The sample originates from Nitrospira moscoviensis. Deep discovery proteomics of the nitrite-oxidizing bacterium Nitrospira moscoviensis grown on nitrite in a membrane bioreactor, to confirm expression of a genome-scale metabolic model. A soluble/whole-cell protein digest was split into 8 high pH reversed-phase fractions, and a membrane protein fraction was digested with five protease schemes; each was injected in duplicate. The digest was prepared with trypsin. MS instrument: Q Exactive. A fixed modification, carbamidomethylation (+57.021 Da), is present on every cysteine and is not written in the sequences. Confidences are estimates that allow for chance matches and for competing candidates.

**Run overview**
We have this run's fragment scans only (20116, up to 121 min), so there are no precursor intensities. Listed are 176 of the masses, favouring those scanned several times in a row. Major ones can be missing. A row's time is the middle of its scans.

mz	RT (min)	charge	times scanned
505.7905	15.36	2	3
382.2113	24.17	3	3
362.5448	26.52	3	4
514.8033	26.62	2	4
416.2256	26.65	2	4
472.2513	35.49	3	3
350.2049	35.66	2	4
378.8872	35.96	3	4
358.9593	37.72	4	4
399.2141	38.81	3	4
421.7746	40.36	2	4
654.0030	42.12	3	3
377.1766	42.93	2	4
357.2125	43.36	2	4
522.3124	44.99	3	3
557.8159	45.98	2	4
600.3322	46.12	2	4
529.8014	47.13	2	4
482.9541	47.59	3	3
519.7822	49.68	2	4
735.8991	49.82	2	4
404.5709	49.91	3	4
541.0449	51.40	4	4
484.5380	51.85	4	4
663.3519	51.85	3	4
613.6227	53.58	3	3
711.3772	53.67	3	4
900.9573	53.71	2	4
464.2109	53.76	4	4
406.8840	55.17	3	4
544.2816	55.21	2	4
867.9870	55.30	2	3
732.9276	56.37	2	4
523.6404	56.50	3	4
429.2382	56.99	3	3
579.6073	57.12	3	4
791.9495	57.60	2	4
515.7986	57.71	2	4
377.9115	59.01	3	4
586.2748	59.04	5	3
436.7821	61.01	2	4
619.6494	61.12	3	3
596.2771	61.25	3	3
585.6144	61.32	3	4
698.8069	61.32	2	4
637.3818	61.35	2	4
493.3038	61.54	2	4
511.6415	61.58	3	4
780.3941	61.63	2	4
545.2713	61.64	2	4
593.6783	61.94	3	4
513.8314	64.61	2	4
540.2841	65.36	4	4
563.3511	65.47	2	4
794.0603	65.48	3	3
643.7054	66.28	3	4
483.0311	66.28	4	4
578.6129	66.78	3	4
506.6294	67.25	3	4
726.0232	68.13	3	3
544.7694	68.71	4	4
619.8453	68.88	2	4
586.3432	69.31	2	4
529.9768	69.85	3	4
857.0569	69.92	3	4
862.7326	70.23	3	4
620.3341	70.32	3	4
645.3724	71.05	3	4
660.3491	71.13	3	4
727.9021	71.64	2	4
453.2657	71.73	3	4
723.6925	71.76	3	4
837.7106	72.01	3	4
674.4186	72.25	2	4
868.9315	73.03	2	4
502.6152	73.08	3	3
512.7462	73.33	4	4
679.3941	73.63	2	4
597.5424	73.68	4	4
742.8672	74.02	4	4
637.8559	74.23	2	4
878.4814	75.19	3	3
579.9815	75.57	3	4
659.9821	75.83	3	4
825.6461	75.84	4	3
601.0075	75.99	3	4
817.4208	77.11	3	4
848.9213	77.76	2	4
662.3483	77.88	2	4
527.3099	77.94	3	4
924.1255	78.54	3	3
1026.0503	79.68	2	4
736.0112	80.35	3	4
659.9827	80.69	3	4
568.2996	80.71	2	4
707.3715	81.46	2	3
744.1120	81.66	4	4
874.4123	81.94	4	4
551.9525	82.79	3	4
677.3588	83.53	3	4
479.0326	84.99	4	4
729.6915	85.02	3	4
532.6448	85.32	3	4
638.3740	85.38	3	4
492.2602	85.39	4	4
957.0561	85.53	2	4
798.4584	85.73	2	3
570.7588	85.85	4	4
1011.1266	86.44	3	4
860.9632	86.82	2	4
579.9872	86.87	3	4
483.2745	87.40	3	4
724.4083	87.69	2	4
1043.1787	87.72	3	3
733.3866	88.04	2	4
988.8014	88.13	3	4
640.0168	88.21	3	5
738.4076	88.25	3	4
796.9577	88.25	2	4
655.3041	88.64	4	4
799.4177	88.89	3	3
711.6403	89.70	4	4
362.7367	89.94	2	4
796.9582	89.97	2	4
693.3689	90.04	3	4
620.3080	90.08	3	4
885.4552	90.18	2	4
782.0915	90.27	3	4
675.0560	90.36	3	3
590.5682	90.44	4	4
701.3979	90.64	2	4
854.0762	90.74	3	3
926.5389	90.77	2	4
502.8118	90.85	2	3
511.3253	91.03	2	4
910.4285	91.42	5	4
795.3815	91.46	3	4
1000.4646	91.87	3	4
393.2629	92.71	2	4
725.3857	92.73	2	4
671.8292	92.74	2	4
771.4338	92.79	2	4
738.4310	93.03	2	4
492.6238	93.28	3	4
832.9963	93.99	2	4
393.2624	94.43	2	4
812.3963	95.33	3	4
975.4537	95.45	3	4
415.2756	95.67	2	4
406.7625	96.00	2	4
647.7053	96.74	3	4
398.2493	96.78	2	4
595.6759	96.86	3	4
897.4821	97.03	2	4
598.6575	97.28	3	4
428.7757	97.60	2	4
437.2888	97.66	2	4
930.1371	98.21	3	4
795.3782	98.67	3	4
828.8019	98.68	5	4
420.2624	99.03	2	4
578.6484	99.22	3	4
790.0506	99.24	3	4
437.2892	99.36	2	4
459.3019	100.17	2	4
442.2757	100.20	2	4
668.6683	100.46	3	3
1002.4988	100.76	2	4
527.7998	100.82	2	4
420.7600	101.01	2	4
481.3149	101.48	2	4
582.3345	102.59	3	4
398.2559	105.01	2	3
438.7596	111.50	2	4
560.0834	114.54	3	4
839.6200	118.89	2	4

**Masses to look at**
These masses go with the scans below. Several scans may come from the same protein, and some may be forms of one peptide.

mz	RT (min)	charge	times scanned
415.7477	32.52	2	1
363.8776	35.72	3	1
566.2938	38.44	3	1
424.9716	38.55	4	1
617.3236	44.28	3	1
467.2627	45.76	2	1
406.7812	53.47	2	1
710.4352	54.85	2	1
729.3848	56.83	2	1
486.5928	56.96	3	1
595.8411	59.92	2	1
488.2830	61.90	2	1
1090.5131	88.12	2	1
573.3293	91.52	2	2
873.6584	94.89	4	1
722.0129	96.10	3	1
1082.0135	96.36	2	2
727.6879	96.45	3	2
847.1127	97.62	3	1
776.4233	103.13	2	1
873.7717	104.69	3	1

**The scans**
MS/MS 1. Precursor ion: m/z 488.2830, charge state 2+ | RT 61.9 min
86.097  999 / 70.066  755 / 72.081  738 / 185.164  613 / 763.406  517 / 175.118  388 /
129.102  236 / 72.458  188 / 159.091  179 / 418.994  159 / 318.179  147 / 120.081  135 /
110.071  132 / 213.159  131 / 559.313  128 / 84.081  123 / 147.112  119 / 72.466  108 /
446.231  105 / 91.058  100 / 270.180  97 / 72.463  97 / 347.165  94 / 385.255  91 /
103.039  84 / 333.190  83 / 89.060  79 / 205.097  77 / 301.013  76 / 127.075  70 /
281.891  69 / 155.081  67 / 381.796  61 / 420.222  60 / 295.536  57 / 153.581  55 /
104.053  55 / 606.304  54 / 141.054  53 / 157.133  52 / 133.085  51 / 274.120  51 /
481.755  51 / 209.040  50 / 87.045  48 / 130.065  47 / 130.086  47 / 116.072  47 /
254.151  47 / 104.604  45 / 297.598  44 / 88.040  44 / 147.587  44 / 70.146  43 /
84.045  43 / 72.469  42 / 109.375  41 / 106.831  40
Shortlist:
  VLGFLVGDR (very high, 99%)
From: histidine kinase (NITMOv2_2894, A0A0K2GEB0)
Annotation:
86.097  999 (immonium L/I) / 70.066  755 (none) / 72.081  738 (immonium V) / 185.164  613 (a2) / 763.406  517 (y7) / 175.118  388 (y1) /
129.102  236 (none) / 72.458  188 (none) / 159.091  179 (none) / 418.994  159 (none) / 318.179  147 (LGF internal) / 120.081  135 (immonium F) /
110.071  132 (none) / 213.159  131 (b2) / 559.313  128 (y5) / 84.081  123 (none) / 147.112  119 (none) / 72.466  108 (none) /
446.231  105 (y4) / 91.058  100 (none) / 270.180  97 (b3) / 72.463  97 (none) / 347.165  94 (y3) / 385.255  91 (none) /
103.039  84 (none) / 333.190  83 (none) / 89.060  79 (none) / 205.097  77 (GF internal) / 301.013  76 (none) / 127.075  70 (none) /
281.891  69 (none) / 155.081  67 (none) / 381.796  61 (none) / 420.222  60 (none) / 295.536  57 (none) / 153.581  55 (none) /
104.053  55 (none) / 606.304  54 (none) / 141.054  53 (none) / 157.133  52 (none) / 133.085  51 (none) / 274.120  51 (none) /
481.755  51 (none) / 209.040  50 (none) / 87.045  48 (none) / 130.065  47 (none) / 130.086  47 (none) / 116.072  47 (none) /
254.151  47 (none) / 104.604  45 (none) / 297.598  44 (none) / 88.040  44 (immonium D) / 147.587  44 (none) / 70.146  43 (none) /
84.045  43 (none) / 72.469  42 (none) / 109.375  41 (none) / 106.831  40 (none)

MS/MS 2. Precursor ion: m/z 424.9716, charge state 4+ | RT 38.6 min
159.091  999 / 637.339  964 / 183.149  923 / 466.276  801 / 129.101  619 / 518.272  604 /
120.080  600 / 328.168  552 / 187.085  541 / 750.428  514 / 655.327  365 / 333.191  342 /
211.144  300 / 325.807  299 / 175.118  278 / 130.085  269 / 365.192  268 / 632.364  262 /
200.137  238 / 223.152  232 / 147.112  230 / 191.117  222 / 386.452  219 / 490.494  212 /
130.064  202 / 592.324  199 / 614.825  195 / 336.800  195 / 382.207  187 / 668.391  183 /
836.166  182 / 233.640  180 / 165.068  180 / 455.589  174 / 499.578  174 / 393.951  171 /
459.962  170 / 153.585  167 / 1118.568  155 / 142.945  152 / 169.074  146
Shortlist:
  M(ox)QGPRPFLVHGQWK (high, 90%)
From: NAD-dependent aldehyde dehydrogenase (NITMOv2_4299, A0A0K2GIB6)
Annotation:
159.091  999 (immonium W) / 637.339  964 (none) / 183.149  923 (none) / 466.276  801 (none) / 129.101  619 (y1-H2O) / 518.272  604 (y4) /
120.080  600 (immonium F) / 328.168  552 (y5^2) / 187.085  541 (none) / 750.428  514 (none) / 655.327  365 (y5) / 333.191  342 (y2) /
211.144  300 (none) / 325.807  299 (none) / 175.118  278 (none) / 130.085  269 (y1-NH3) / 365.192  268 (none) / 632.364  262 (none) /
200.137  238 (none) / 223.152  232 (none) / 147.112  230 (y1) / 191.117  222 (none) / 386.452  219 (none) / 490.494  212 (none) /
130.064  202 (none) / 592.324  199 (none) / 614.825  195 (none) / 336.800  195 (none) / 382.207  187 (none) / 668.391  183 (none) /
836.166  182 (none) / 233.640  180 (none) / 165.068  180 (none) / 455.589  174 (y11^3) / 499.578  174 (none) / 393.951  171 (none) /
459.962  170 (none) / 153.585  167 (none) / 1118.568  155 (none) / 142.945  152 (none) / 169.074  146 (none)

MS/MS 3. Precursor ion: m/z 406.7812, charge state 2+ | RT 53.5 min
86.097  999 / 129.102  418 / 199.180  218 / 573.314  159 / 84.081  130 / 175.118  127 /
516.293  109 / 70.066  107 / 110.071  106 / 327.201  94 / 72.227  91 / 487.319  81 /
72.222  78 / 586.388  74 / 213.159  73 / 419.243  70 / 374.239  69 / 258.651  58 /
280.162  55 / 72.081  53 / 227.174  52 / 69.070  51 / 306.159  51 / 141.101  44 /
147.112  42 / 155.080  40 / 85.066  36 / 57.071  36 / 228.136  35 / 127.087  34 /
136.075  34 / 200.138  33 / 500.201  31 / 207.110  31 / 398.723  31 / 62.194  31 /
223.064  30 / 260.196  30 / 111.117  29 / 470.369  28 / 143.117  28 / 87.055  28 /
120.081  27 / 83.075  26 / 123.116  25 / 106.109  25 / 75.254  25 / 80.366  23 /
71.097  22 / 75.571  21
Shortlist:
  LLVLNLK (high, 85%)
  none of these (very low, 15%)
From: NAD-dependent aldehyde dehydrogenase (NITMOv2_4299, A0A0K2GIB6)
Annotation:
86.097  999 (immonium L/I) / 129.102  418 (y1-H2O) / 199.180  218 (a2) / 573.314  159 (none) / 84.081  130 (immonium K-NH3) / 175.118  127 (none) /
516.293  109 (none) / 70.066  107 (none) / 110.071  106 (none) / 327.201  94 (VLN internal) / 72.227  91 (none) / 487.319  81 (y4) /
72.222  78 (none) / 586.388  74 (y5) / 213.159  73 (none) / 419.243  70 (none) / 374.239  69 (y3) / 258.651  58 (none) /
280.162  55 (none) / 72.081  53 (immonium V) / 227.174  52 (b2) / 69.070  51 (none) / 306.159  51 (none) / 141.101  44 (none) /
147.112  42 (y1) / 155.080  40 (none) / 85.066  36 (none) / 57.071  36 (none) / 228.136  35 (none) / 127.087  34 (none) /
136.075  34 (none) / 200.138  33 (none) / 500.201  31 (none) / 207.110  31 (none) / 398.723  31 (none) / 62.194  31 (none) /
223.064  30 (none) / 260.196  30 (y2) / 111.117  29 (none) / 470.369  28 (none) / 143.117  28 (none) / 87.055  28 (immonium N) /
120.081  27 (none) / 83.075  26 (none) / 123.116  25 (none) / 106.109  25 (none) / 75.254  25 (none) / 80.366  23 (none) /
71.097  22 (none) / 75.571  21 (none)

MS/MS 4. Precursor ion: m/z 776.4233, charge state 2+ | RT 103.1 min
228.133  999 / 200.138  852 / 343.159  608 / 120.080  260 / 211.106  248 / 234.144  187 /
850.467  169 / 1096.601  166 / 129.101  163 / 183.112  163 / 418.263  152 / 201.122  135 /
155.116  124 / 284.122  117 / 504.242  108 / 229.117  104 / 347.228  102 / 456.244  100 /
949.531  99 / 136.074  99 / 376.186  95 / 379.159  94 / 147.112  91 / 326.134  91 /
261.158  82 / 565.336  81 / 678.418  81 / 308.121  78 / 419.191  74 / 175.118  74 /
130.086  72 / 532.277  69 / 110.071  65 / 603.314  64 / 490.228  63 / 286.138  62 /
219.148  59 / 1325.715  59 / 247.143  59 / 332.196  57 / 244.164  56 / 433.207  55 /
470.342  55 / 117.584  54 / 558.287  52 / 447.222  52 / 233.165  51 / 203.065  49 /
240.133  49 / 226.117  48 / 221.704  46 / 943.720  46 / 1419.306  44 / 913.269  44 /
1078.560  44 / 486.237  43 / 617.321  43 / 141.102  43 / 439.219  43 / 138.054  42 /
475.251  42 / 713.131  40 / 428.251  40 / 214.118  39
Shortlist:
  NLDIFVGDIFALSK (very high, 99%)
From: Thiopurine S-methyltransferase (tpm, A0A0K2GB89)
Annotation:
228.133  999 (b2) / 200.138  852 (a2) / 343.159  608 (b3) / 120.080  260 (immonium F) / 211.106  248 (b2-NH3) / 234.144  187 (y2) /
850.467  169 (y8) / 1096.601  166 (y10) / 129.101  163 (y1-H2O) / 183.112  163 (LS-H2O internal) / 418.263  152 (y4) / 201.122  135 (LS internal) /
155.116  124 (none) / 284.122  117 (none) / 504.242  108 (none) / 229.117  104 (LD internal) / 347.228  102 (y3) / 456.244  100 (b4) /
949.531  99 (y9) / 136.074  99 (none) / 376.186  95 (DIF internal) / 379.159  94 (none) / 147.112  91 (y1) / 326.134  91 (b3-NH3) /
261.158  82 (IF internal) / 565.336  81 (y5) / 678.418  81 (y6) / 308.121  78 (none) / 419.191  74 (FVGD internal) / 175.118  74 (none) /
130.086  72 (y1-NH3) / 532.277  69 (none) / 110.071  65 (none) / 603.314  64 (b5) / 490.228  63 (none) / 286.138  62 (GDI internal) /
219.148  59 (FV-CO internal) / 1325.715  59 (none) / 247.143  59 (FV internal) / 332.196  57 (IFA internal) / 244.164  56 (none) / 433.207  55 (GDIF internal) /
470.342  55 (none) / 117.584  54 (none) / 558.287  52 (none) / 447.222  52 (DIFA internal) / 233.165  51 (IF-CO internal) / 203.065  49 (none) /
240.133  49 (none) / 226.117  48 (none) / 221.704  46 (none) / 943.720  46 (none) / 1419.306  44 (none) / 913.269  44 (none) /
1078.560  44 (none) / 486.237  43 (none) / 617.321  43 (none) / 141.102  43 (none) / 439.219  43 (b4-NH3) / 138.054  42 (none) /
475.251  42 (DIFV internal) / 713.131  40 (none) / 428.251  40 (a4) / 214.118  39 (none)

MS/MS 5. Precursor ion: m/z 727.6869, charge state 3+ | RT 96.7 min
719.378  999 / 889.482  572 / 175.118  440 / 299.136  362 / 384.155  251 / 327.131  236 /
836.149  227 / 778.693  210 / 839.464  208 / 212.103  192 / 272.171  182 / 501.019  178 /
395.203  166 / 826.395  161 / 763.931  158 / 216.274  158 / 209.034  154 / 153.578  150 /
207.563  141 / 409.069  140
Shortlist:
  YYGFPGGSINSM(ox)GLPNLGYR at M+2 (moderate, 75%)
  none of these (very low, 25%)
From: Dihydroorotate dehydrogenase (pyrD, A0A0K2G972), if the peptide is right
Annotation:
719.378  999 (y6) / 889.482  572 (y8) / 175.118  440 (y1) / 299.136  362 (a2) / 384.155  251 (b3) / 327.131  236 (b2) /
836.149  227 (none) / 778.693  210 (none) / 839.464  208 (none) / 212.103  192 (PN internal) / 272.171  182 (none) / 501.019  178 (none) /
395.203  166 (y3) / 826.395  161 (none) / 763.931  158 (none) / 216.274  158 (none) / 209.034  154 (none) / 153.578  150 (none) /
207.563  141 (none) / 409.069  140 (none)

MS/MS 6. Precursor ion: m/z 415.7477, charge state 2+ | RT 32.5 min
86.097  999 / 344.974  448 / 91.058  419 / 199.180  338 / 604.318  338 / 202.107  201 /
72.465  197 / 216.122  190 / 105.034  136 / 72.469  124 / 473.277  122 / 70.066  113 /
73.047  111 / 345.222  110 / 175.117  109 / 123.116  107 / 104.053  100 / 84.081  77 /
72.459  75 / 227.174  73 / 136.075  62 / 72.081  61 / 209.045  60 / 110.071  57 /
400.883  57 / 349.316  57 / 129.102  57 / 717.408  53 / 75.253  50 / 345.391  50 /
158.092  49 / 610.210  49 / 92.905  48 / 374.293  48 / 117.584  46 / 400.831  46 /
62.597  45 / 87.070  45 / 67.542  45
Shortlist:
  LLMQVAR (very high, 99%)
From: NAD-dependent aldehyde dehydrogenase (NITMOv2_4299, A0A0K2GIB6)
Annotation:
86.097  999 (immonium L/I) / 344.974  448 (none) / 91.058  419 (none) / 199.180  338 (a2) / 604.318  338 (y5) / 202.107  201 (none) /
72.465  197 (none) / 216.122  190 (none) / 105.034  136 (none) / 72.469  124 (none) / 473.277  122 (y4) / 70.066  113 (none) /
73.047  111 (none) / 345.222  110 (y3) / 175.117  109 (y1) / 123.116  107 (none) / 104.053  100 (immonium M) / 84.081  77 (none) /
72.459  75 (none) / 227.174  73 (b2) / 136.075  62 (none) / 72.081  61 (immonium V) / 209.045  60 (none) / 110.071  57 (none) /
400.883  57 (none) / 349.316  57 (none) / 129.102  57 (none) / 717.408  53 (y6) / 75.253  50 (none) / 345.391  50 (none) /
158.092  49 (y1-NH3) / 610.210  49 (none) / 92.905  48 (none) / 374.293  48 (none) / 117.584  46 (none) / 400.831  46 (none) /
62.597  45 (none) / 87.070  45 (none) / 67.542  45 (none)

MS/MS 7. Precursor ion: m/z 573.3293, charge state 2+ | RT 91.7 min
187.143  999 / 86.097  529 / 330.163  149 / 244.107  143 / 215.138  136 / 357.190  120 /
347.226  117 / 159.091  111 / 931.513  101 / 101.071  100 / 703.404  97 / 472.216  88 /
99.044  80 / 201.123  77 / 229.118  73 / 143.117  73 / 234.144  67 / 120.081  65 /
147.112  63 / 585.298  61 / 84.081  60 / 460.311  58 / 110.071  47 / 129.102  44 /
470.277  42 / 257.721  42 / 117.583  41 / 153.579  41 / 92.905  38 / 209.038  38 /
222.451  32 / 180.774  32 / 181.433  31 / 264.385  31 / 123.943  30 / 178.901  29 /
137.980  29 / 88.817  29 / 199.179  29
Shortlist:
  TLDIGWLLSK (very high, 99%)
From: Thiopurine S-methyltransferase (tpm, A0A0K2GB89)
Annotation:
187.143  999 (a2) / 86.097  529 (immonium L/I) / 330.163  149 (b3) / 244.107  143 (GW internal) / 215.138  136 (b2) / 357.190  120 (IGW internal) /
347.226  117 (y3) / 159.091  111 (immonium W) / 931.513  101 (y8) / 101.071  100 (none) / 703.404  97 (y6) / 472.216  88 (DIGW internal) /
99.044  80 (none) / 201.123  77 (LS internal) / 229.118  73 (LD internal) / 143.117  73 (none) / 234.144  67 (y2) / 120.081  65 (none) /
147.112  63 (y1) / 585.298  61 (none) / 84.081  60 (immonium K-NH3) / 460.311  58 (y4) / 110.071  47 (none) / 129.102  44 (y1-H2O) /
470.277  42 (none) / 257.721  42 (none) / 117.583  41 (none) / 153.579  41 (none) / 92.905  38 (none) / 209.038  38 (none) /
222.451  32 (none) / 180.774  32 (none) / 181.433  31 (none) / 264.385  31 (none) / 123.943  30 (none) / 178.901  29 (none) /
137.980  29 (none) / 88.817  29 (none) / 199.179  29 (none)

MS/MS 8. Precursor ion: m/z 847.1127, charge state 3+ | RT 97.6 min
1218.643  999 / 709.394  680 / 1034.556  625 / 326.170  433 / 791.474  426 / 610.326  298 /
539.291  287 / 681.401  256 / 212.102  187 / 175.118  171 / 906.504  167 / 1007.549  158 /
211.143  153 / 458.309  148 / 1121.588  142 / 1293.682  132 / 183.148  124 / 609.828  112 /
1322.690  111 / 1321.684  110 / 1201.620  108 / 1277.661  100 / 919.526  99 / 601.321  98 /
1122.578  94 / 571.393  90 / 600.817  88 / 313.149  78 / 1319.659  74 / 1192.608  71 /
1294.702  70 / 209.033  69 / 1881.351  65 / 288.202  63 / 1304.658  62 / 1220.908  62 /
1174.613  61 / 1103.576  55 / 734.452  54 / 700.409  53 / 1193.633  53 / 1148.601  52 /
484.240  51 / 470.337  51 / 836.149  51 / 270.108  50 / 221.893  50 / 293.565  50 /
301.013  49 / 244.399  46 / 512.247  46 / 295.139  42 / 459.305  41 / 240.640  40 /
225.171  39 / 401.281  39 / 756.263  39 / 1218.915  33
Shortlist:
  RIPGDAVPLDWTPNTDGYLGILR (very high, 99%)
From: NAD-dependent aldehyde dehydrogenase (NITMOv2_4299, A0A0K2GIB6)
Annotation:
1218.643  999 (y11) / 709.394  680 (b7) / 1034.556  625 (b10) / 326.170  433 (PLD internal) / 791.474  426 (y7) / 610.326  298 (b6) /
539.291  287 (b5) / 681.401  256 (a7) / 212.102  187 (PN internal) / 175.118  171 (y1) / 906.504  167 (y8) / 1007.549  158 (y9) /
211.143  153 (IP internal) / 458.309  148 (y4) / 1121.588  142 (y10) / 1293.682  132 (a12) / 183.148  124 (IP-CO internal) / 609.828  112 (y11^2) /
1322.690  111 (b12+i) / 1321.684  110 (b12) / 1201.620  108 (y11-NH3) / 1277.661  100 (none) / 919.526  99 (b9) / 601.321  98 (y11-H2O^2+i) /
1122.578  94 (none) / 571.393  90 (y5) / 600.817  88 (y11-H2O^2) / 313.149  78 (TPN internal) / 1319.659  74 (none) / 1192.608  71 (none) /
1294.702  70 (none) / 209.033  69 (none) / 1881.351  65 (none) / 288.202  63 (y2) / 1304.658  62 (b12-NH3) / 1220.908  62 (none) /
1174.613  61 (none) / 1103.576  55 (y10-H2O) / 734.452  54 (y6) / 700.409  53 (none) / 1193.633  53 (none) / 1148.601  52 (none) /
484.240  51 (none) / 470.337  51 (none) / 836.149  51 (none) / 270.108  50 (PGD internal) / 221.893  50 (none) / 293.565  50 (none) /
301.013  49 (none) / 244.399  46 (none) / 512.247  46 (PLDW internal) / 295.139  42 (TPN-H2O internal) / 459.305  41 (none) / 240.640  40 (none) /
225.171  39 (none) / 401.281  39 (y3) / 756.263  39 (none) / 1218.915  33 (none)

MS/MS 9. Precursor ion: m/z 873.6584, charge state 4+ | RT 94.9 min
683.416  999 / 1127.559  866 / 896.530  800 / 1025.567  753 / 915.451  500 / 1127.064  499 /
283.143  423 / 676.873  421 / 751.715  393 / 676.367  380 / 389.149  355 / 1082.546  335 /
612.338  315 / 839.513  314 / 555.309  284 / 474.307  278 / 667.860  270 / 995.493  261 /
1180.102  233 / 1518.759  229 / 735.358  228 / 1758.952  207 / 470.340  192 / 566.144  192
Shortlist:
  FYCLDMFPYPSGSGLHVGHLEGYTATDIVSR at M+2 (low, 60%)
  none of these (low, 40%)
From: Leucine--tRNA ligase (leuS, A0A0K2GJ43), if the peptide is right
Annotation:
683.416  999 (none) / 1127.559  866 (y22^2+i) / 896.530  800 (none) / 1025.567  753 (none) / 915.451  500 (none) / 1127.064  499 (y22^2) /
283.143  423 (a2) / 676.873  421 (none) / 751.715  393 (y22^3) / 676.367  380 (none) / 389.149  355 (CLD internal) / 1082.546  335 (y10) /
612.338  315 (none) / 839.513  314 (none) / 555.309  284 (none) / 474.307  278 (y4) / 667.860  270 (none) / 995.493  261 (none) /
1180.102  233 (none) / 1518.759  229 (y14) / 735.358  228 (none) / 1758.952  207 (none) / 470.340  192 (none) / 566.144  192 (none)

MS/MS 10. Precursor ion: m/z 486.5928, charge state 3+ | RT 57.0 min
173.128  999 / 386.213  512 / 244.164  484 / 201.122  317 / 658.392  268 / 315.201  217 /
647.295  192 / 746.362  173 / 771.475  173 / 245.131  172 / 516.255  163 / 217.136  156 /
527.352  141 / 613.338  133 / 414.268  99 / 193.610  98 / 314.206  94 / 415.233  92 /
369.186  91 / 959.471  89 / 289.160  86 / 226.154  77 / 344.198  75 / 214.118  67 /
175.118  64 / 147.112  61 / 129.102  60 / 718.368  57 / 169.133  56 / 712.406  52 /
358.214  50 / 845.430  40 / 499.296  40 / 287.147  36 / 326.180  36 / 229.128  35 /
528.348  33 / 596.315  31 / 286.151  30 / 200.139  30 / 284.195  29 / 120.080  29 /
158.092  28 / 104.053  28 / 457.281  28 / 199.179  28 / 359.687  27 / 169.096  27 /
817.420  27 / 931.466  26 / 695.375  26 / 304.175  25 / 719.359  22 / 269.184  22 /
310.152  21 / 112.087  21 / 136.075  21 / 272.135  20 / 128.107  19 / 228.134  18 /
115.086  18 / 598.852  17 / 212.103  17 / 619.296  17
Shortlist:
  FRPDMVVNLPGGR (very high, 99%)
From: Putative DNA recombination protein RmuC (NITMOv2_0415, A0A0K2G795)
Annotation:
173.128  999 (none) / 386.213  512 (y4) / 244.164  484 (none) / 201.122  317 (none) / 658.392  268 (none) / 315.201  217 (none) /
647.295  192 (b5) / 746.362  173 (b6) / 771.475  173 (none) / 245.131  172 (none) / 516.255  163 (b4) / 217.136  156 (none) /
527.352  141 (none) / 613.338  133 (y6) / 414.268  99 (none) / 193.610  98 (y4^2) / 314.206  94 (none) / 415.233  92 (none) /
369.186  91 (y4-NH3) / 959.471  89 (b8) / 289.160  86 (y3) / 226.154  77 (none) / 344.198  75 (none) / 214.118  67 (none) /
175.118  64 (y1) / 147.112  61 (none) / 129.102  60 (none) / 718.368  57 (a6) / 169.133  56 (none) / 712.406  52 (y7) /
358.214  50 (none) / 845.430  40 (b7) / 499.296  40 (y5) / 287.147  36 (b2-NH3) / 326.180  36 (none) / 229.128  35 (none) /
528.348  33 (none) / 596.315  31 (y6-NH3) / 286.151  30 (none) / 200.139  30 (none) / 284.195  29 (none) / 120.080  29 (immonium F) /
158.092  28 (y1-NH3) / 104.053  28 (immonium M) / 457.281  28 (none) / 199.179  28 (none) / 359.687  27 (none) / 169.096  27 (none) /
817.420  27 (none) / 931.466  26 (none) / 695.375  26 (y7-NH3) / 304.175  25 (b2) / 719.359  22 (none) / 269.184  22 (none) /
310.152  21 (none) / 112.087  21 (immonium R-NH3) / 136.075  21 (none) / 272.135  20 (y3-NH3) / 128.107  19 (none) / 228.134  18 (none) /
115.086  18 (none) / 598.852  17 (none) / 212.103  17 (PGG internal) / 619.296  17 (a5)
Likely also present: SLIMIVAPK/2 at m/z 486.30, with y1 147.112, b2 201.122, y2 244.164, b3 314.206, y3 315.201, y4 414.268, y5 527.352, y6 658.392, y7 771.475

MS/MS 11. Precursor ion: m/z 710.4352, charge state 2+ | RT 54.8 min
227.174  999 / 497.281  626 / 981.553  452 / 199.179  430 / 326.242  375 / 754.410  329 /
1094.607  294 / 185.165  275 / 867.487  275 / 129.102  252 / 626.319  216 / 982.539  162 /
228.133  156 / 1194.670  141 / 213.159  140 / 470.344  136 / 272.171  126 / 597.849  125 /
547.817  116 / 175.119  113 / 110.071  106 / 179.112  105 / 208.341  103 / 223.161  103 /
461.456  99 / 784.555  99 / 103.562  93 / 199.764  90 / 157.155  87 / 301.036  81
Against scan 3, the neutral mass is about 607.31 Da heavier. The peaks in common include scan 3's b2. Shifted by that mass: scan 3's y1 to 754.410 (y7 here), y3 to 981.553 (y9 here).
Shortlist:
  LLVLNLKEPGAPR (very high, 99%)
From: NAD-dependent aldehyde dehydrogenase (NITMOv2_4299, A0A0K2GIB6)
Annotation:
227.174  999 (b2) / 497.281  626 (y5) / 981.553  452 (y9) / 199.179  430 (a2) / 326.242  375 (b3) / 754.410  329 (y7) /
1094.607  294 (none) / 185.165  275 (LV-CO internal) / 867.487  275 (none) / 129.102  252 (none) / 626.319  216 (y6) / 982.539  162 (none) /
228.133  156 (LN internal) / 1194.670  141 (none) / 213.159  140 (LV internal) / 470.344  136 (none) / 272.171  126 (y2) / 597.849  125 (none) /
547.817  116 (y10^2) / 175.119  113 (y1) / 110.071  106 (none) / 179.112  105 (none) / 208.341  103 (none) / 223.161  103 (none) /
461.456  99 (none) / 784.555  99 (none) / 103.562  93 (none) / 199.764  90 (none) / 157.155  87 (none) / 301.036  81 (none)

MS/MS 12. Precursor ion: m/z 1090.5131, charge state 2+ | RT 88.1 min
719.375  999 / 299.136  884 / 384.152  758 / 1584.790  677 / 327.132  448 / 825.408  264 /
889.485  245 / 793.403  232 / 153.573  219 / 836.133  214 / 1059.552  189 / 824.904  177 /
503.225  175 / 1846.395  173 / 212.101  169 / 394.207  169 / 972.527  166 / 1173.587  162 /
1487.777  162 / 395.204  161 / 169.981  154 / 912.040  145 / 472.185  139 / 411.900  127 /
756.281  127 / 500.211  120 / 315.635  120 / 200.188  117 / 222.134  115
Shortlist:
  YYGFPGGSINSM(ox)GLPNLGYR at M+1 (high, 85%)
  none of these (very low, 15%)
From: Dihydroorotate dehydrogenase (pyrD, A0A0K2G972)
Annotation:
719.375  999 (y6) / 299.136  884 (a2) / 384.152  758 (b3) / 1584.790  677 (none) / 327.132  448 (b2) / 825.408  264 (y16^2+i) /
889.485  245 (y8) / 793.403  232 (none) / 153.573  219 (none) / 836.133  214 (none) / 1059.552  189 (y10-CH4SO) / 824.904  177 (y16^2) /
503.225  175 (none) / 1846.395  173 (none) / 212.101  169 (PN internal) / 394.207  169 (none) / 972.527  166 (y9-CH4SO) / 1173.587  162 (y11-CH4SO) /
1487.777  162 (none) / 395.204  161 (y3) / 169.981  154 (none) / 912.040  145 (none) / 472.185  139 (none) / 411.900  127 (none) /
756.281  127 (none) / 500.211  120 (none) / 315.635  120 (none) / 200.188  117 (none) / 222.134  115 (none)

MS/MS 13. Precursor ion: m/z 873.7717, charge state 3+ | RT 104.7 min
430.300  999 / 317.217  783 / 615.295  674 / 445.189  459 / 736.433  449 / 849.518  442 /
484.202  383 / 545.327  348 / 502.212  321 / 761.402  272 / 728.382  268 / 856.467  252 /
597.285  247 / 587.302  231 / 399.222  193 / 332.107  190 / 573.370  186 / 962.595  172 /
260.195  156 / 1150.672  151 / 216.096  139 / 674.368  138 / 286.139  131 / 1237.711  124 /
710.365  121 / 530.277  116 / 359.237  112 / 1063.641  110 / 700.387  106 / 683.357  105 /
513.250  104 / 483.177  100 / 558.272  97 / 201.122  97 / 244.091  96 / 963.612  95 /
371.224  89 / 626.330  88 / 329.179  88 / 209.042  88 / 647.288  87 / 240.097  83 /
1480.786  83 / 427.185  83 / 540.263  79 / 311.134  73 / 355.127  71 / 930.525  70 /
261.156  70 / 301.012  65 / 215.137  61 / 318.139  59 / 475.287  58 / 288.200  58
Shortlist:
  GDQQAFSQLYDQSSTLLYTLALR at M+1 (very high, 98%)
From: Putative RNA polymerase sigma factor, sigma-24-like protein (NITMOv2_2457, A0A0K2GD37)
Annotation:
430.300  999 (none) / 317.217  783 (none) / 615.295  674 (none) / 445.189  459 (none) / 736.433  449 (y6) / 849.518  442 (y7) /
484.202  383 (none) / 545.327  348 (none) / 502.212  321 (none) / 761.402  272 (none) / 728.382  268 (none) / 856.467  252 (none) /
597.285  247 (none) / 587.302  231 (none) / 399.222  193 (none) / 332.107  190 (none) / 573.370  186 (y5) / 962.595  172 (y8) /
260.195  156 (none) / 1150.672  151 (y10) / 216.096  139 (none) / 674.368  138 (none) / 286.139  131 (none) / 1237.711  124 (y11) /
710.365  121 (none) / 530.277  116 (none) / 359.237  112 (y3) / 1063.641  110 (y9) / 700.387  106 (none) / 683.357  105 (none) /
513.250  104 (none) / 483.177  100 (b5-NH3) / 558.272  97 (none) / 201.122  97 (none) / 244.091  96 (none) / 963.612  95 (none) /
371.224  89 (none) / 626.330  88 (none) / 329.179  88 (SQL internal) / 209.042  88 (none) / 647.288  87 (none) / 240.097  83 (none) /
1480.786  83 (y13) / 427.185  83 (none) / 540.263  79 (none) / 311.134  73 (none) / 355.127  71 (none) / 930.525  70 (none) /
261.156  70 (none) / 301.012  65 (none) / 215.137  61 (none) / 318.139  59 (none) / 475.287  58 (none) / 288.200  58 (y2)

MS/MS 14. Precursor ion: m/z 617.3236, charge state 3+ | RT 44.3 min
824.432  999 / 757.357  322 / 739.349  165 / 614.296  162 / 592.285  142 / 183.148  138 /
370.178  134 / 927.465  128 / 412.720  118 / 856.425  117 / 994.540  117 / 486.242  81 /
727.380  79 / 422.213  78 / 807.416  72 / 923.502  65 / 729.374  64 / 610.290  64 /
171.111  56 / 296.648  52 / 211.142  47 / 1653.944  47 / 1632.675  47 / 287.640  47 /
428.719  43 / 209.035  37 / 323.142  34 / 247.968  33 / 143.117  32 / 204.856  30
Shortlist:
  HANVTSFVAVPLQSHSR (very high, 99%)
From: histidine kinase (NITMOv2_2894, A0A0K2GEB0)
Annotation:
824.432  999 (y7) / 757.357  322 (b7) / 739.349  165 (b7-H2O) / 614.296  162 (y5) / 592.285  142 (b6-H2O) / 183.148  138 (PL-CO internal) /
370.178  134 (b7-H2O^2) / 927.465  128 (b9) / 412.720  118 (y7^2) / 856.425  117 (b8) / 994.540  117 (y9) / 486.242  81 (y4) /
727.380  79 (y6) / 422.213  78 (b4) / 807.416  72 (y7-NH3) / 923.502  65 (y8) / 729.374  64 (none) / 610.290  64 (b6) /
171.111  56 (VA internal) / 296.648  52 (b6-H2O^2) / 211.142  47 (PL internal) / 1653.944  47 (none) / 1632.675  47 (none) / 287.640  47 (none) /
428.719  43 (b8^2) / 209.035  37 (none) / 323.142  34 (b3) / 247.968  33 (none) / 143.117  32 (VA-CO internal) / 204.856  30 (none)

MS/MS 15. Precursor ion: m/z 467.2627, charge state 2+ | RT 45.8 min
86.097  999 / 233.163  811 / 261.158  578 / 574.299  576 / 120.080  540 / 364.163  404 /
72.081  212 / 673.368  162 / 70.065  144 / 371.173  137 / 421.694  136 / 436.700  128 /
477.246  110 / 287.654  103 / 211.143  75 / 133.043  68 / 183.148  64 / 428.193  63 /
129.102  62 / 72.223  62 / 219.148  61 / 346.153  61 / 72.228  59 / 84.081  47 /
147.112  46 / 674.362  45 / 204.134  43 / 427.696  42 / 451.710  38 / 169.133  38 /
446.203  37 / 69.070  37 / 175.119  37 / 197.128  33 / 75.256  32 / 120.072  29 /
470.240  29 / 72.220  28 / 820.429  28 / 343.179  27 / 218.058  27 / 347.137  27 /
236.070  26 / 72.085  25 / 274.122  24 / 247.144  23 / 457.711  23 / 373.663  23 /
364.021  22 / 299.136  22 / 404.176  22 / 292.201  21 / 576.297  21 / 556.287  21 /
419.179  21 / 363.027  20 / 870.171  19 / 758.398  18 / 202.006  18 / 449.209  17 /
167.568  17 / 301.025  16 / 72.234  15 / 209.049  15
Shortlist:
  IFVPLCGK (very high, 99%)
From: Thiopurine S-methyltransferase (tpm, A0A0K2GB89)
Annotation:
86.097  999 (immonium L/I) / 233.163  811 (a2) / 261.158  578 (b2) / 574.299  576 (y5) / 120.080  540 (immonium F) / 364.163  404 (y3) /
72.081  212 (immonium V) / 673.368  162 (y6) / 70.065  144 (immonium P) / 371.173  137 (PLC internal) / 421.694  136 (none) / 436.700  128 (none) /
477.246  110 (y4) / 287.654  103 (y5^2) / 211.143  75 (PL internal) / 133.043  68 (immonium C(cam)) / 183.148  64 (PL-CO internal) / 428.193  63 (PLCG internal) /
129.102  62 (y1-H2O) / 72.223  62 (none) / 219.148  61 (FV-CO internal) / 346.153  61 (y3-H2O) / 72.228  59 (none) / 84.081  47 (immonium K-NH3) /
147.112  46 (y1) / 674.362  45 (none) / 204.134  43 (y2) / 427.696  42 (none) / 451.710  38 (none) / 169.133  38 (VP-CO internal) /
446.203  37 (none) / 69.070  37 (none) / 175.119  37 (none) / 197.128  33 (VP internal) / 75.256  32 (none) / 120.072  29 (none) /
470.240  29 (VPLC internal) / 72.220  28 (none) / 820.429  28 (y7) / 343.179  27 (none) / 218.058  27 (CG internal) / 347.137  27 (y3-NH3) /
236.070  26 (none) / 72.085  25 (none) / 274.122  24 (LC internal) / 247.144  23 (FV internal) / 457.711  23 (none) / 373.663  23 (none) /
364.021  22 (none) / 299.136  22 (none) / 404.176  22 (none) / 292.201  21 (none) / 576.297  21 (none) / 556.287  21 (none) /
419.179  21 (none) / 363.027  20 (none) / 870.171  19 (none) / 758.398  18 (none) / 202.006  18 (none) / 449.209  17 (none) /
167.568  17 (none) / 301.025  16 (none) / 72.234  15 (none) / 209.049  15 (none)

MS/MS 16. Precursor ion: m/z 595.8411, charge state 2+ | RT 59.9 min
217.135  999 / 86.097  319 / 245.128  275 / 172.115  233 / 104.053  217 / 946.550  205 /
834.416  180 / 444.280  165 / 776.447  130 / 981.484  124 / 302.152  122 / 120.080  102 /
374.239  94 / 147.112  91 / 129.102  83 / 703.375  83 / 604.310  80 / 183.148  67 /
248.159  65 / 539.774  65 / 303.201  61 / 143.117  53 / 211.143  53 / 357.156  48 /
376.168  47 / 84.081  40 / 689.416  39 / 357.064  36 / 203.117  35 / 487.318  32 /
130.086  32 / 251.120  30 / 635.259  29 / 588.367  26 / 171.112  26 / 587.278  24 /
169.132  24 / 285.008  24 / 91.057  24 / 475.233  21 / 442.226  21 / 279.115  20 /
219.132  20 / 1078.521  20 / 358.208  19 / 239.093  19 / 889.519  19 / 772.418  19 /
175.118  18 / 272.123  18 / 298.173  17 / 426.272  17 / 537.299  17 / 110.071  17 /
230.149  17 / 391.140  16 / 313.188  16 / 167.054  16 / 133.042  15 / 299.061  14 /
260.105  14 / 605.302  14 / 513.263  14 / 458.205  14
Shortlist:
  MIGLSTTIAGVK (very high, 99%)
From: Dihydroorotate dehydrogenase (pyrD, A0A0K2G972)
Annotation:
217.135  999 (a2) / 86.097  319 (immonium L/I) / 245.128  275 (b2) / 172.115  233 (none) / 104.053  217 (immonium M) / 946.550  205 (y10) /
834.416  180 (none) / 444.280  165 (none) / 776.447  130 (y8) / 981.484  124 (none) / 302.152  122 (b3) / 120.080  102 (none) /
374.239  94 (y4) / 147.112  91 (y1) / 129.102  83 (y1-H2O) / 703.375  83 (none) / 604.310  80 (none) / 183.148  67 (none) /
248.159  65 (none) / 539.774  65 (none) / 303.201  61 (y3) / 143.117  53 (IG-CO internal) / 211.143  53 (none) / 357.156  48 (none) /
376.168  47 (none) / 84.081  40 (immonium K-NH3) / 689.416  39 (y7) / 357.064  36 (none) / 203.117  35 (none) / 487.318  32 (y5) /
130.086  32 (y1-NH3) / 251.120  30 (none) / 635.259  29 (none) / 588.367  26 (y6) / 171.112  26 (IG internal) / 587.278  24 (none) /
169.132  24 (none) / 285.008  24 (none) / 91.057  24 (none) / 475.233  21 (none) / 442.226  21 (none) / 279.115  20 (none) /
219.132  20 (none) / 1078.521  20 (none) / 358.208  19 (none) / 239.093  19 (none) / 889.519  19 (none) / 772.418  19 (none) /
175.118  18 (none) / 272.123  18 (none) / 298.173  17 (none) / 426.272  17 (none) / 537.299  17 (none) / 110.071  17 (none) /
230.149  17 (none) / 391.140  16 (none) / 313.188  16 (none) / 167.054  16 (none) / 133.042  15 (none) / 299.061  14 (none) /
260.105  14 (none) / 605.302  14 (none) / 513.263  14 (none) / 458.205  14 (none)
Likely also present: IPFMVCPVTK/2 at m/z 596.31, with b2 211.143, y2 248.159, b3 358.208, y4 444.280, y5 604.310, y6 703.375, y7 834.416, y8 981.484

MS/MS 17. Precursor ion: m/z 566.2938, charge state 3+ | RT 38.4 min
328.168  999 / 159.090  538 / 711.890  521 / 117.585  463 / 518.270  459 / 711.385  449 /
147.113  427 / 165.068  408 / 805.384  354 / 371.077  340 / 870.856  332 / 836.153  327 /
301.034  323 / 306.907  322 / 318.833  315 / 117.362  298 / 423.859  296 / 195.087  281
Same neutral mass as scan 2, at another charge and at about the same time. Shared peaks include that scan's y1, y4 and y5^2.
Shortlist:
  M(ox)QGPRPFLVHGQWK (high, 90%)
From: NAD-dependent aldehyde dehydrogenase (NITMOv2_4299, A0A0K2GIB6)
Annotation:
328.168  999 (y5^2) / 159.090  538 (immonium W) / 711.890  521 (y12^2+i) / 117.585  463 (none) / 518.270  459 (y4) / 711.385  449 (y12^2) /
147.113  427 (y1) / 165.068  408 (none) / 805.384  354 (none) / 371.077  340 (none) / 870.856  332 (none) / 836.153  327 (none) /
301.034  323 (none) / 306.907  322 (none) / 318.833  315 (none) / 117.362  298 (none) / 423.859  296 (none) / 195.087  281 (none)

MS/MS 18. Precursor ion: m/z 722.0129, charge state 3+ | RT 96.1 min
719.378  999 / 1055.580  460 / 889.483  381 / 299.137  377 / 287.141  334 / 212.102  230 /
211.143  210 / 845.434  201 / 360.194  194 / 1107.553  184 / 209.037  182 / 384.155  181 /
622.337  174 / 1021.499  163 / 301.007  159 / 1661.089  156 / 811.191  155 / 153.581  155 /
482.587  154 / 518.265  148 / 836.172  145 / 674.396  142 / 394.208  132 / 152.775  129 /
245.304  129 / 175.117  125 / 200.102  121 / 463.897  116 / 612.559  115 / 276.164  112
Shortlist:
  YYGFPGGSINSMGLPNLGYR at M+1 (high, 90%)
From: Dihydroorotate dehydrogenase (pyrD, A0A0K2G972)
Annotation:
719.378  999 (y6) / 1055.580  460 (none) / 889.483  381 (y8) / 299.137  377 (a2) / 287.141  334 (none) / 212.102  230 (PN internal) /
211.143  210 (LP internal) / 845.434  201 (none) / 360.194  194 (y6^2) / 1107.553  184 (y10) / 209.037  182 (none) / 384.155  181 (b3) /
622.337  174 (y5) / 1021.499  163 (none) / 301.007  159 (none) / 1661.089  156 (none) / 811.191  155 (none) / 153.581  155 (none) /
482.587  154 (none) / 518.265  148 (none) / 836.172  145 (none) / 674.396  142 (none) / 394.208  132 (none) / 152.775  129 (none) /
245.304  129 (none) / 175.117  125 (y1) / 200.102  121 (none) / 463.897  116 (none) / 612.559  115 (none) / 276.164  112 (none)

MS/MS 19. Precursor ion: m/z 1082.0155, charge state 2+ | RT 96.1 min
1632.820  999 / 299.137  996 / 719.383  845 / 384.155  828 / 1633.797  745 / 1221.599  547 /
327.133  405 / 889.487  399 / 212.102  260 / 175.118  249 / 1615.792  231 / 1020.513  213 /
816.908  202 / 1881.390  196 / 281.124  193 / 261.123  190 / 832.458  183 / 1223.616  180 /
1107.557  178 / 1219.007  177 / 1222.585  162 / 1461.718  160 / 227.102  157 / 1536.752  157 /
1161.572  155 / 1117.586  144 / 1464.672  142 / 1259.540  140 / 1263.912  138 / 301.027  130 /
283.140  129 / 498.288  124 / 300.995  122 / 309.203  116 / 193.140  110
Shortlist:
  YYGFPGGSINSMGLPNLGYR (very high, 99%)
From: Dihydroorotate dehydrogenase (pyrD, A0A0K2G972)
Annotation:
1632.820  999 (y16) / 299.137  996 (a2) / 719.383  845 (y6) / 384.155  828 (b3) / 1633.797  745 (none) / 1221.599  547 (y11) /
327.133  405 (b2) / 889.487  399 (y8) / 212.102  260 (PN internal) / 175.118  249 (y1) / 1615.792  231 (y16-NH3) / 1020.513  213 (y9) /
816.908  202 (y16^2) / 1881.390  196 (none) / 281.124  193 (none) / 261.123  190 (none) / 832.458  183 (y7) / 1223.616  180 (none) /
1107.557  178 (y10) / 1219.007  177 (none) / 1222.585  162 (none) / 1461.718  160 (y14-NH3) / 227.102  157 (none) / 1536.752  157 (none) /
1161.572  155 (none) / 1117.586  144 (none) / 1464.672  142 (none) / 1259.540  140 (none) / 1263.912  138 (none) / 301.027  130 (none) /
283.140  129 (none) / 498.288  124 (none) / 300.995  122 (none) / 309.203  116 (none) / 193.140  110 (none)

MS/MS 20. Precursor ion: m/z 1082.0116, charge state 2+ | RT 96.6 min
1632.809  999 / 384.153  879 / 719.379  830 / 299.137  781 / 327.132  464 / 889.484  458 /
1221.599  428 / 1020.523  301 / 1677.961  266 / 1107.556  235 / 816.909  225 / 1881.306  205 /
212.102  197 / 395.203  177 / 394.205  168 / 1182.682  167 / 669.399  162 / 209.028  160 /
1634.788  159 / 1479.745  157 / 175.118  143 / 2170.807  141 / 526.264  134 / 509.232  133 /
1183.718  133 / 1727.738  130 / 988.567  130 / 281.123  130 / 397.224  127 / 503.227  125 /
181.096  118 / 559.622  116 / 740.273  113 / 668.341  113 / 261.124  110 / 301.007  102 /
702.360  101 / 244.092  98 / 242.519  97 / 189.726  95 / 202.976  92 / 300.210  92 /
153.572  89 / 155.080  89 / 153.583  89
The same precursor as scan 19 and at about the same time. The peaks in common include that scan's y1, y6, y8, y9, y10, y11, y16 and y16^2.
Shortlist:
  YYGFPGGSINSMGLPNLGYR (very high, 99%)
From: Dihydroorotate dehydrogenase (pyrD, A0A0K2G972)
Annotation:
1632.809  999 (y16) / 384.153  879 (b3) / 719.379  830 (y6) / 299.137  781 (a2) / 327.132  464 (b2) / 889.484  458 (y8) /
1221.599  428 (y11) / 1020.523  301 (y9) / 1677.961  266 (none) / 1107.556  235 (y10) / 816.909  225 (y16^2) / 1881.306  205 (none) /
212.102  197 (PN internal) / 395.203  177 (y3) / 394.205  168 (none) / 1182.682  167 (none) / 669.399  162 (none) / 209.028  160 (none) /
1634.788  159 (none) / 1479.745  157 (none) / 175.118  143 (y1) / 2170.807  141 (none) / 526.264  134 (none) / 509.232  133 (none) /
1183.718  133 (none) / 1727.738  130 (none) / 988.567  130 (none) / 281.123  130 (none) / 397.224  127 (none) / 503.227  125 (none) /
181.096  118 (none) / 559.622  116 (none) / 740.273  113 (none) / 668.341  113 (none) / 261.124  110 (none) / 301.007  102 (none) /
702.360  101 (y6-NH3) / 244.092  98 (none) / 242.519  97 (none) / 189.726  95 (none) / 202.976  92 (none) / 300.210  92 (none) /
153.572  89 (none) / 155.080  89 (PG internal) / 153.583  89 (none)

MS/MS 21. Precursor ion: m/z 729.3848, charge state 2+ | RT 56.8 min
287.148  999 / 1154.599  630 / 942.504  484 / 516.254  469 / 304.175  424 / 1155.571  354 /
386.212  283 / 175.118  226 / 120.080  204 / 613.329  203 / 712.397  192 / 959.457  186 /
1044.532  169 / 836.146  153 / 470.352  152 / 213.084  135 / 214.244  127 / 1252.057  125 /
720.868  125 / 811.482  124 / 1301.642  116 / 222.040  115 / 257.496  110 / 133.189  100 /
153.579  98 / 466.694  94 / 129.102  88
Same neutral mass as scan 10, at another charge and at about the same time. Recurring here: that scan's b2, b4, b8, y1, y4, y6 and y7.
Shortlist:
  FRPDMVVNLPGGR (very high, 99%)
From: Putative DNA recombination protein RmuC (NITMOv2_0415, A0A0K2G795)
Annotation:
287.148  999 (b2-NH3) / 1154.599  630 (y11) / 942.504  484 (y9) / 516.254  469 (b4) / 304.175  424 (b2) / 1155.571  354 (none) /
386.212  283 (y4) / 175.118  226 (y1) / 120.080  204 (immonium F) / 613.329  203 (y6) / 712.397  192 (y7) / 959.457  186 (b8) /
1044.532  169 (none) / 836.146  153 (none) / 470.352  152 (none) / 213.084  135 (PD internal) / 214.244  127 (none) / 1252.057  125 (none) /
720.868  125 (precursor-NH3^2) / 811.482  124 (y8) / 1301.642  116 (none) / 222.040  115 (none) / 257.496  110 (none) / 133.189  100 (none) /
153.579  98 (none) / 466.694  94 (none) / 129.102  88 (none)

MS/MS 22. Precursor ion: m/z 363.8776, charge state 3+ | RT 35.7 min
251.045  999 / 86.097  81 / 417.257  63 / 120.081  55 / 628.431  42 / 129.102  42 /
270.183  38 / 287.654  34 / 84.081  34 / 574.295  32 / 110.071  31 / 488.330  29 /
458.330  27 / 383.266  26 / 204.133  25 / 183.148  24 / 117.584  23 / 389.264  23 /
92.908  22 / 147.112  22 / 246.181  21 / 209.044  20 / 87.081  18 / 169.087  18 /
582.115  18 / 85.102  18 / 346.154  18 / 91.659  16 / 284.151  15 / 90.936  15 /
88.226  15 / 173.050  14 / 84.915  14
Compared with scan 15, this peptide measures about 156.10 Da heavier. Shared peaks include scan 15's y1, y2, y5 and y5^2. Moved by the same mass: scan 15's b2 to 417.257 (b3 here).
Shortlist:
  RIFVPLCGK (very high, 99%)
From: Thiopurine S-methyltransferase (tpm, A0A0K2GB89)
Annotation:
251.045  999 (none) / 86.097  81 (immonium L/I) / 417.257  63 (b3) / 120.081  55 (immonium F) / 628.431  42 (none) / 129.102  42 (y1-H2O) /
270.183  38 (none) / 287.654  34 (y5^2) / 84.081  34 (immonium K-NH3) / 574.295  32 (y5) / 110.071  31 (none) / 488.330  29 (none) /
458.330  27 (none) / 383.266  26 (none) / 204.133  25 (y2) / 183.148  24 (none) / 117.584  23 (none) / 389.264  23 (a3) /
92.908  22 (none) / 147.112  22 (y1) / 246.181  21 (none) / 209.044  20 (none) / 87.081  18 (none) / 169.087  18 (none) /
582.115  18 (none) / 85.102  18 (none) / 346.154  18 (y3-H2O) / 91.659  16 (none) / 284.151  15 (none) / 90.936  15 (none) /
88.226  15 (none) / 173.050  14 (none) / 84.915  14 (none)

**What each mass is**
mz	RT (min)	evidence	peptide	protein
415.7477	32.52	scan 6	LLMQVAR	NAD-dependent aldehyde dehydrogenase (A0A0K2GIB6)
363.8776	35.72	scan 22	RIFVPLCGK	tpm
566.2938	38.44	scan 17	M(ox)QGPRPFLVHGQWK	NAD-dependent aldehyde dehydrogenase (A0A0K2GIB6)
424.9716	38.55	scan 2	M(ox)QGPRPFLVHGQWK	NAD-dependent aldehyde dehydrogenase (A0A0K2GIB6)
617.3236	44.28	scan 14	HANVTSFVAVPLQSHSR	histidine kinase (A0A0K2GEB0)
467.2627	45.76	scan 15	IFVPLCGK	tpm
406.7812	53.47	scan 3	LLVLNLK	NAD-dependent aldehyde dehydrogenase (A0A0K2GIB6)
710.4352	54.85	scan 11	LLVLNLKEPGAPR	NAD-dependent aldehyde dehydrogenase (A0A0K2GIB6)
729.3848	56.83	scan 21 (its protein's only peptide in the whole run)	FRPDMVVNLPGGR	Putative DNA recombination protein RmuC (A0A0K2G795) (rests on one peptide)
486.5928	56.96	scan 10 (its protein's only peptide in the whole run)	FRPDMVVNLPGGR	Putative DNA recombination protein RmuC (A0A0K2G795) (rests on one peptide)
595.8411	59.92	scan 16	MIGLSTTIAGVK	pyrD
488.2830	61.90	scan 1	VLGFLVGDR	histidine kinase (A0A0K2GEB0)
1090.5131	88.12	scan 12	YYGFPGGSINSM(ox)GLPNLGYR at M+1	pyrD
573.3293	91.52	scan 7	TLDIGWLLSK	tpm
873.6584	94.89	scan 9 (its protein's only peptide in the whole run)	FYCLDMFPYPSGSGLHVGHLEGYTATDIVSR at M+2 (uncertain)	leuS, if the peptide is right (rests on one peptide)
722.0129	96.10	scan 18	YYGFPGGSINSMGLPNLGYR at M+1	pyrD
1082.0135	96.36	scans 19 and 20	YYGFPGGSINSMGLPNLGYR	pyrD
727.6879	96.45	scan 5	YYGFPGGSINSM(ox)GLPNLGYR at M+2 (uncertain)	pyrD, if the peptide is right
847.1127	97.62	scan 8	RIPGDAVPLDWTPNTDGYLGILR	NAD-dependent aldehyde dehydrogenase (A0A0K2GIB6)
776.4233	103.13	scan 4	NLDIFVGDIFALSK	tpm
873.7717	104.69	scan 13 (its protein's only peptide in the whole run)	GDQQAFSQLYDQSSTLLYTLALR at M+1	Putative RNA polymerase sigma factor, sigma-24-like protein (A0A0K2GD37) (rests on one peptide)

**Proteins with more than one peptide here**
- Scans 1 and 14: 2 peptides of histidine kinase (NITMOv2_2894, A0A0K2GEB0). These scans cover residues 448-473 of its 780 residues.
- Scans 2, 3, 6, 8, 11 and 17: 5 peptides of NAD-dependent aldehyde dehydrogenase (NITMOv2_4299, A0A0K2GIB6). These scans cover residues 1-14, 117-139, 302-308 and 468-480 of its 480 residues.
- Scans 4, 7, 15 and 22: 4 peptides of Thiopurine S-methyltransferase (tpm, A0A0K2GB89). These scans cover residues 40-58 and 98-111 of its 212 residues.
- Scans 12, 16, 18, 19 and 20: 2 peptides of Dihydroorotate dehydrogenase (pyrD, A0A0K2G972). These scans cover residues 1-12 and 60-79 of its 309 residues. Scan 5 may belong here too.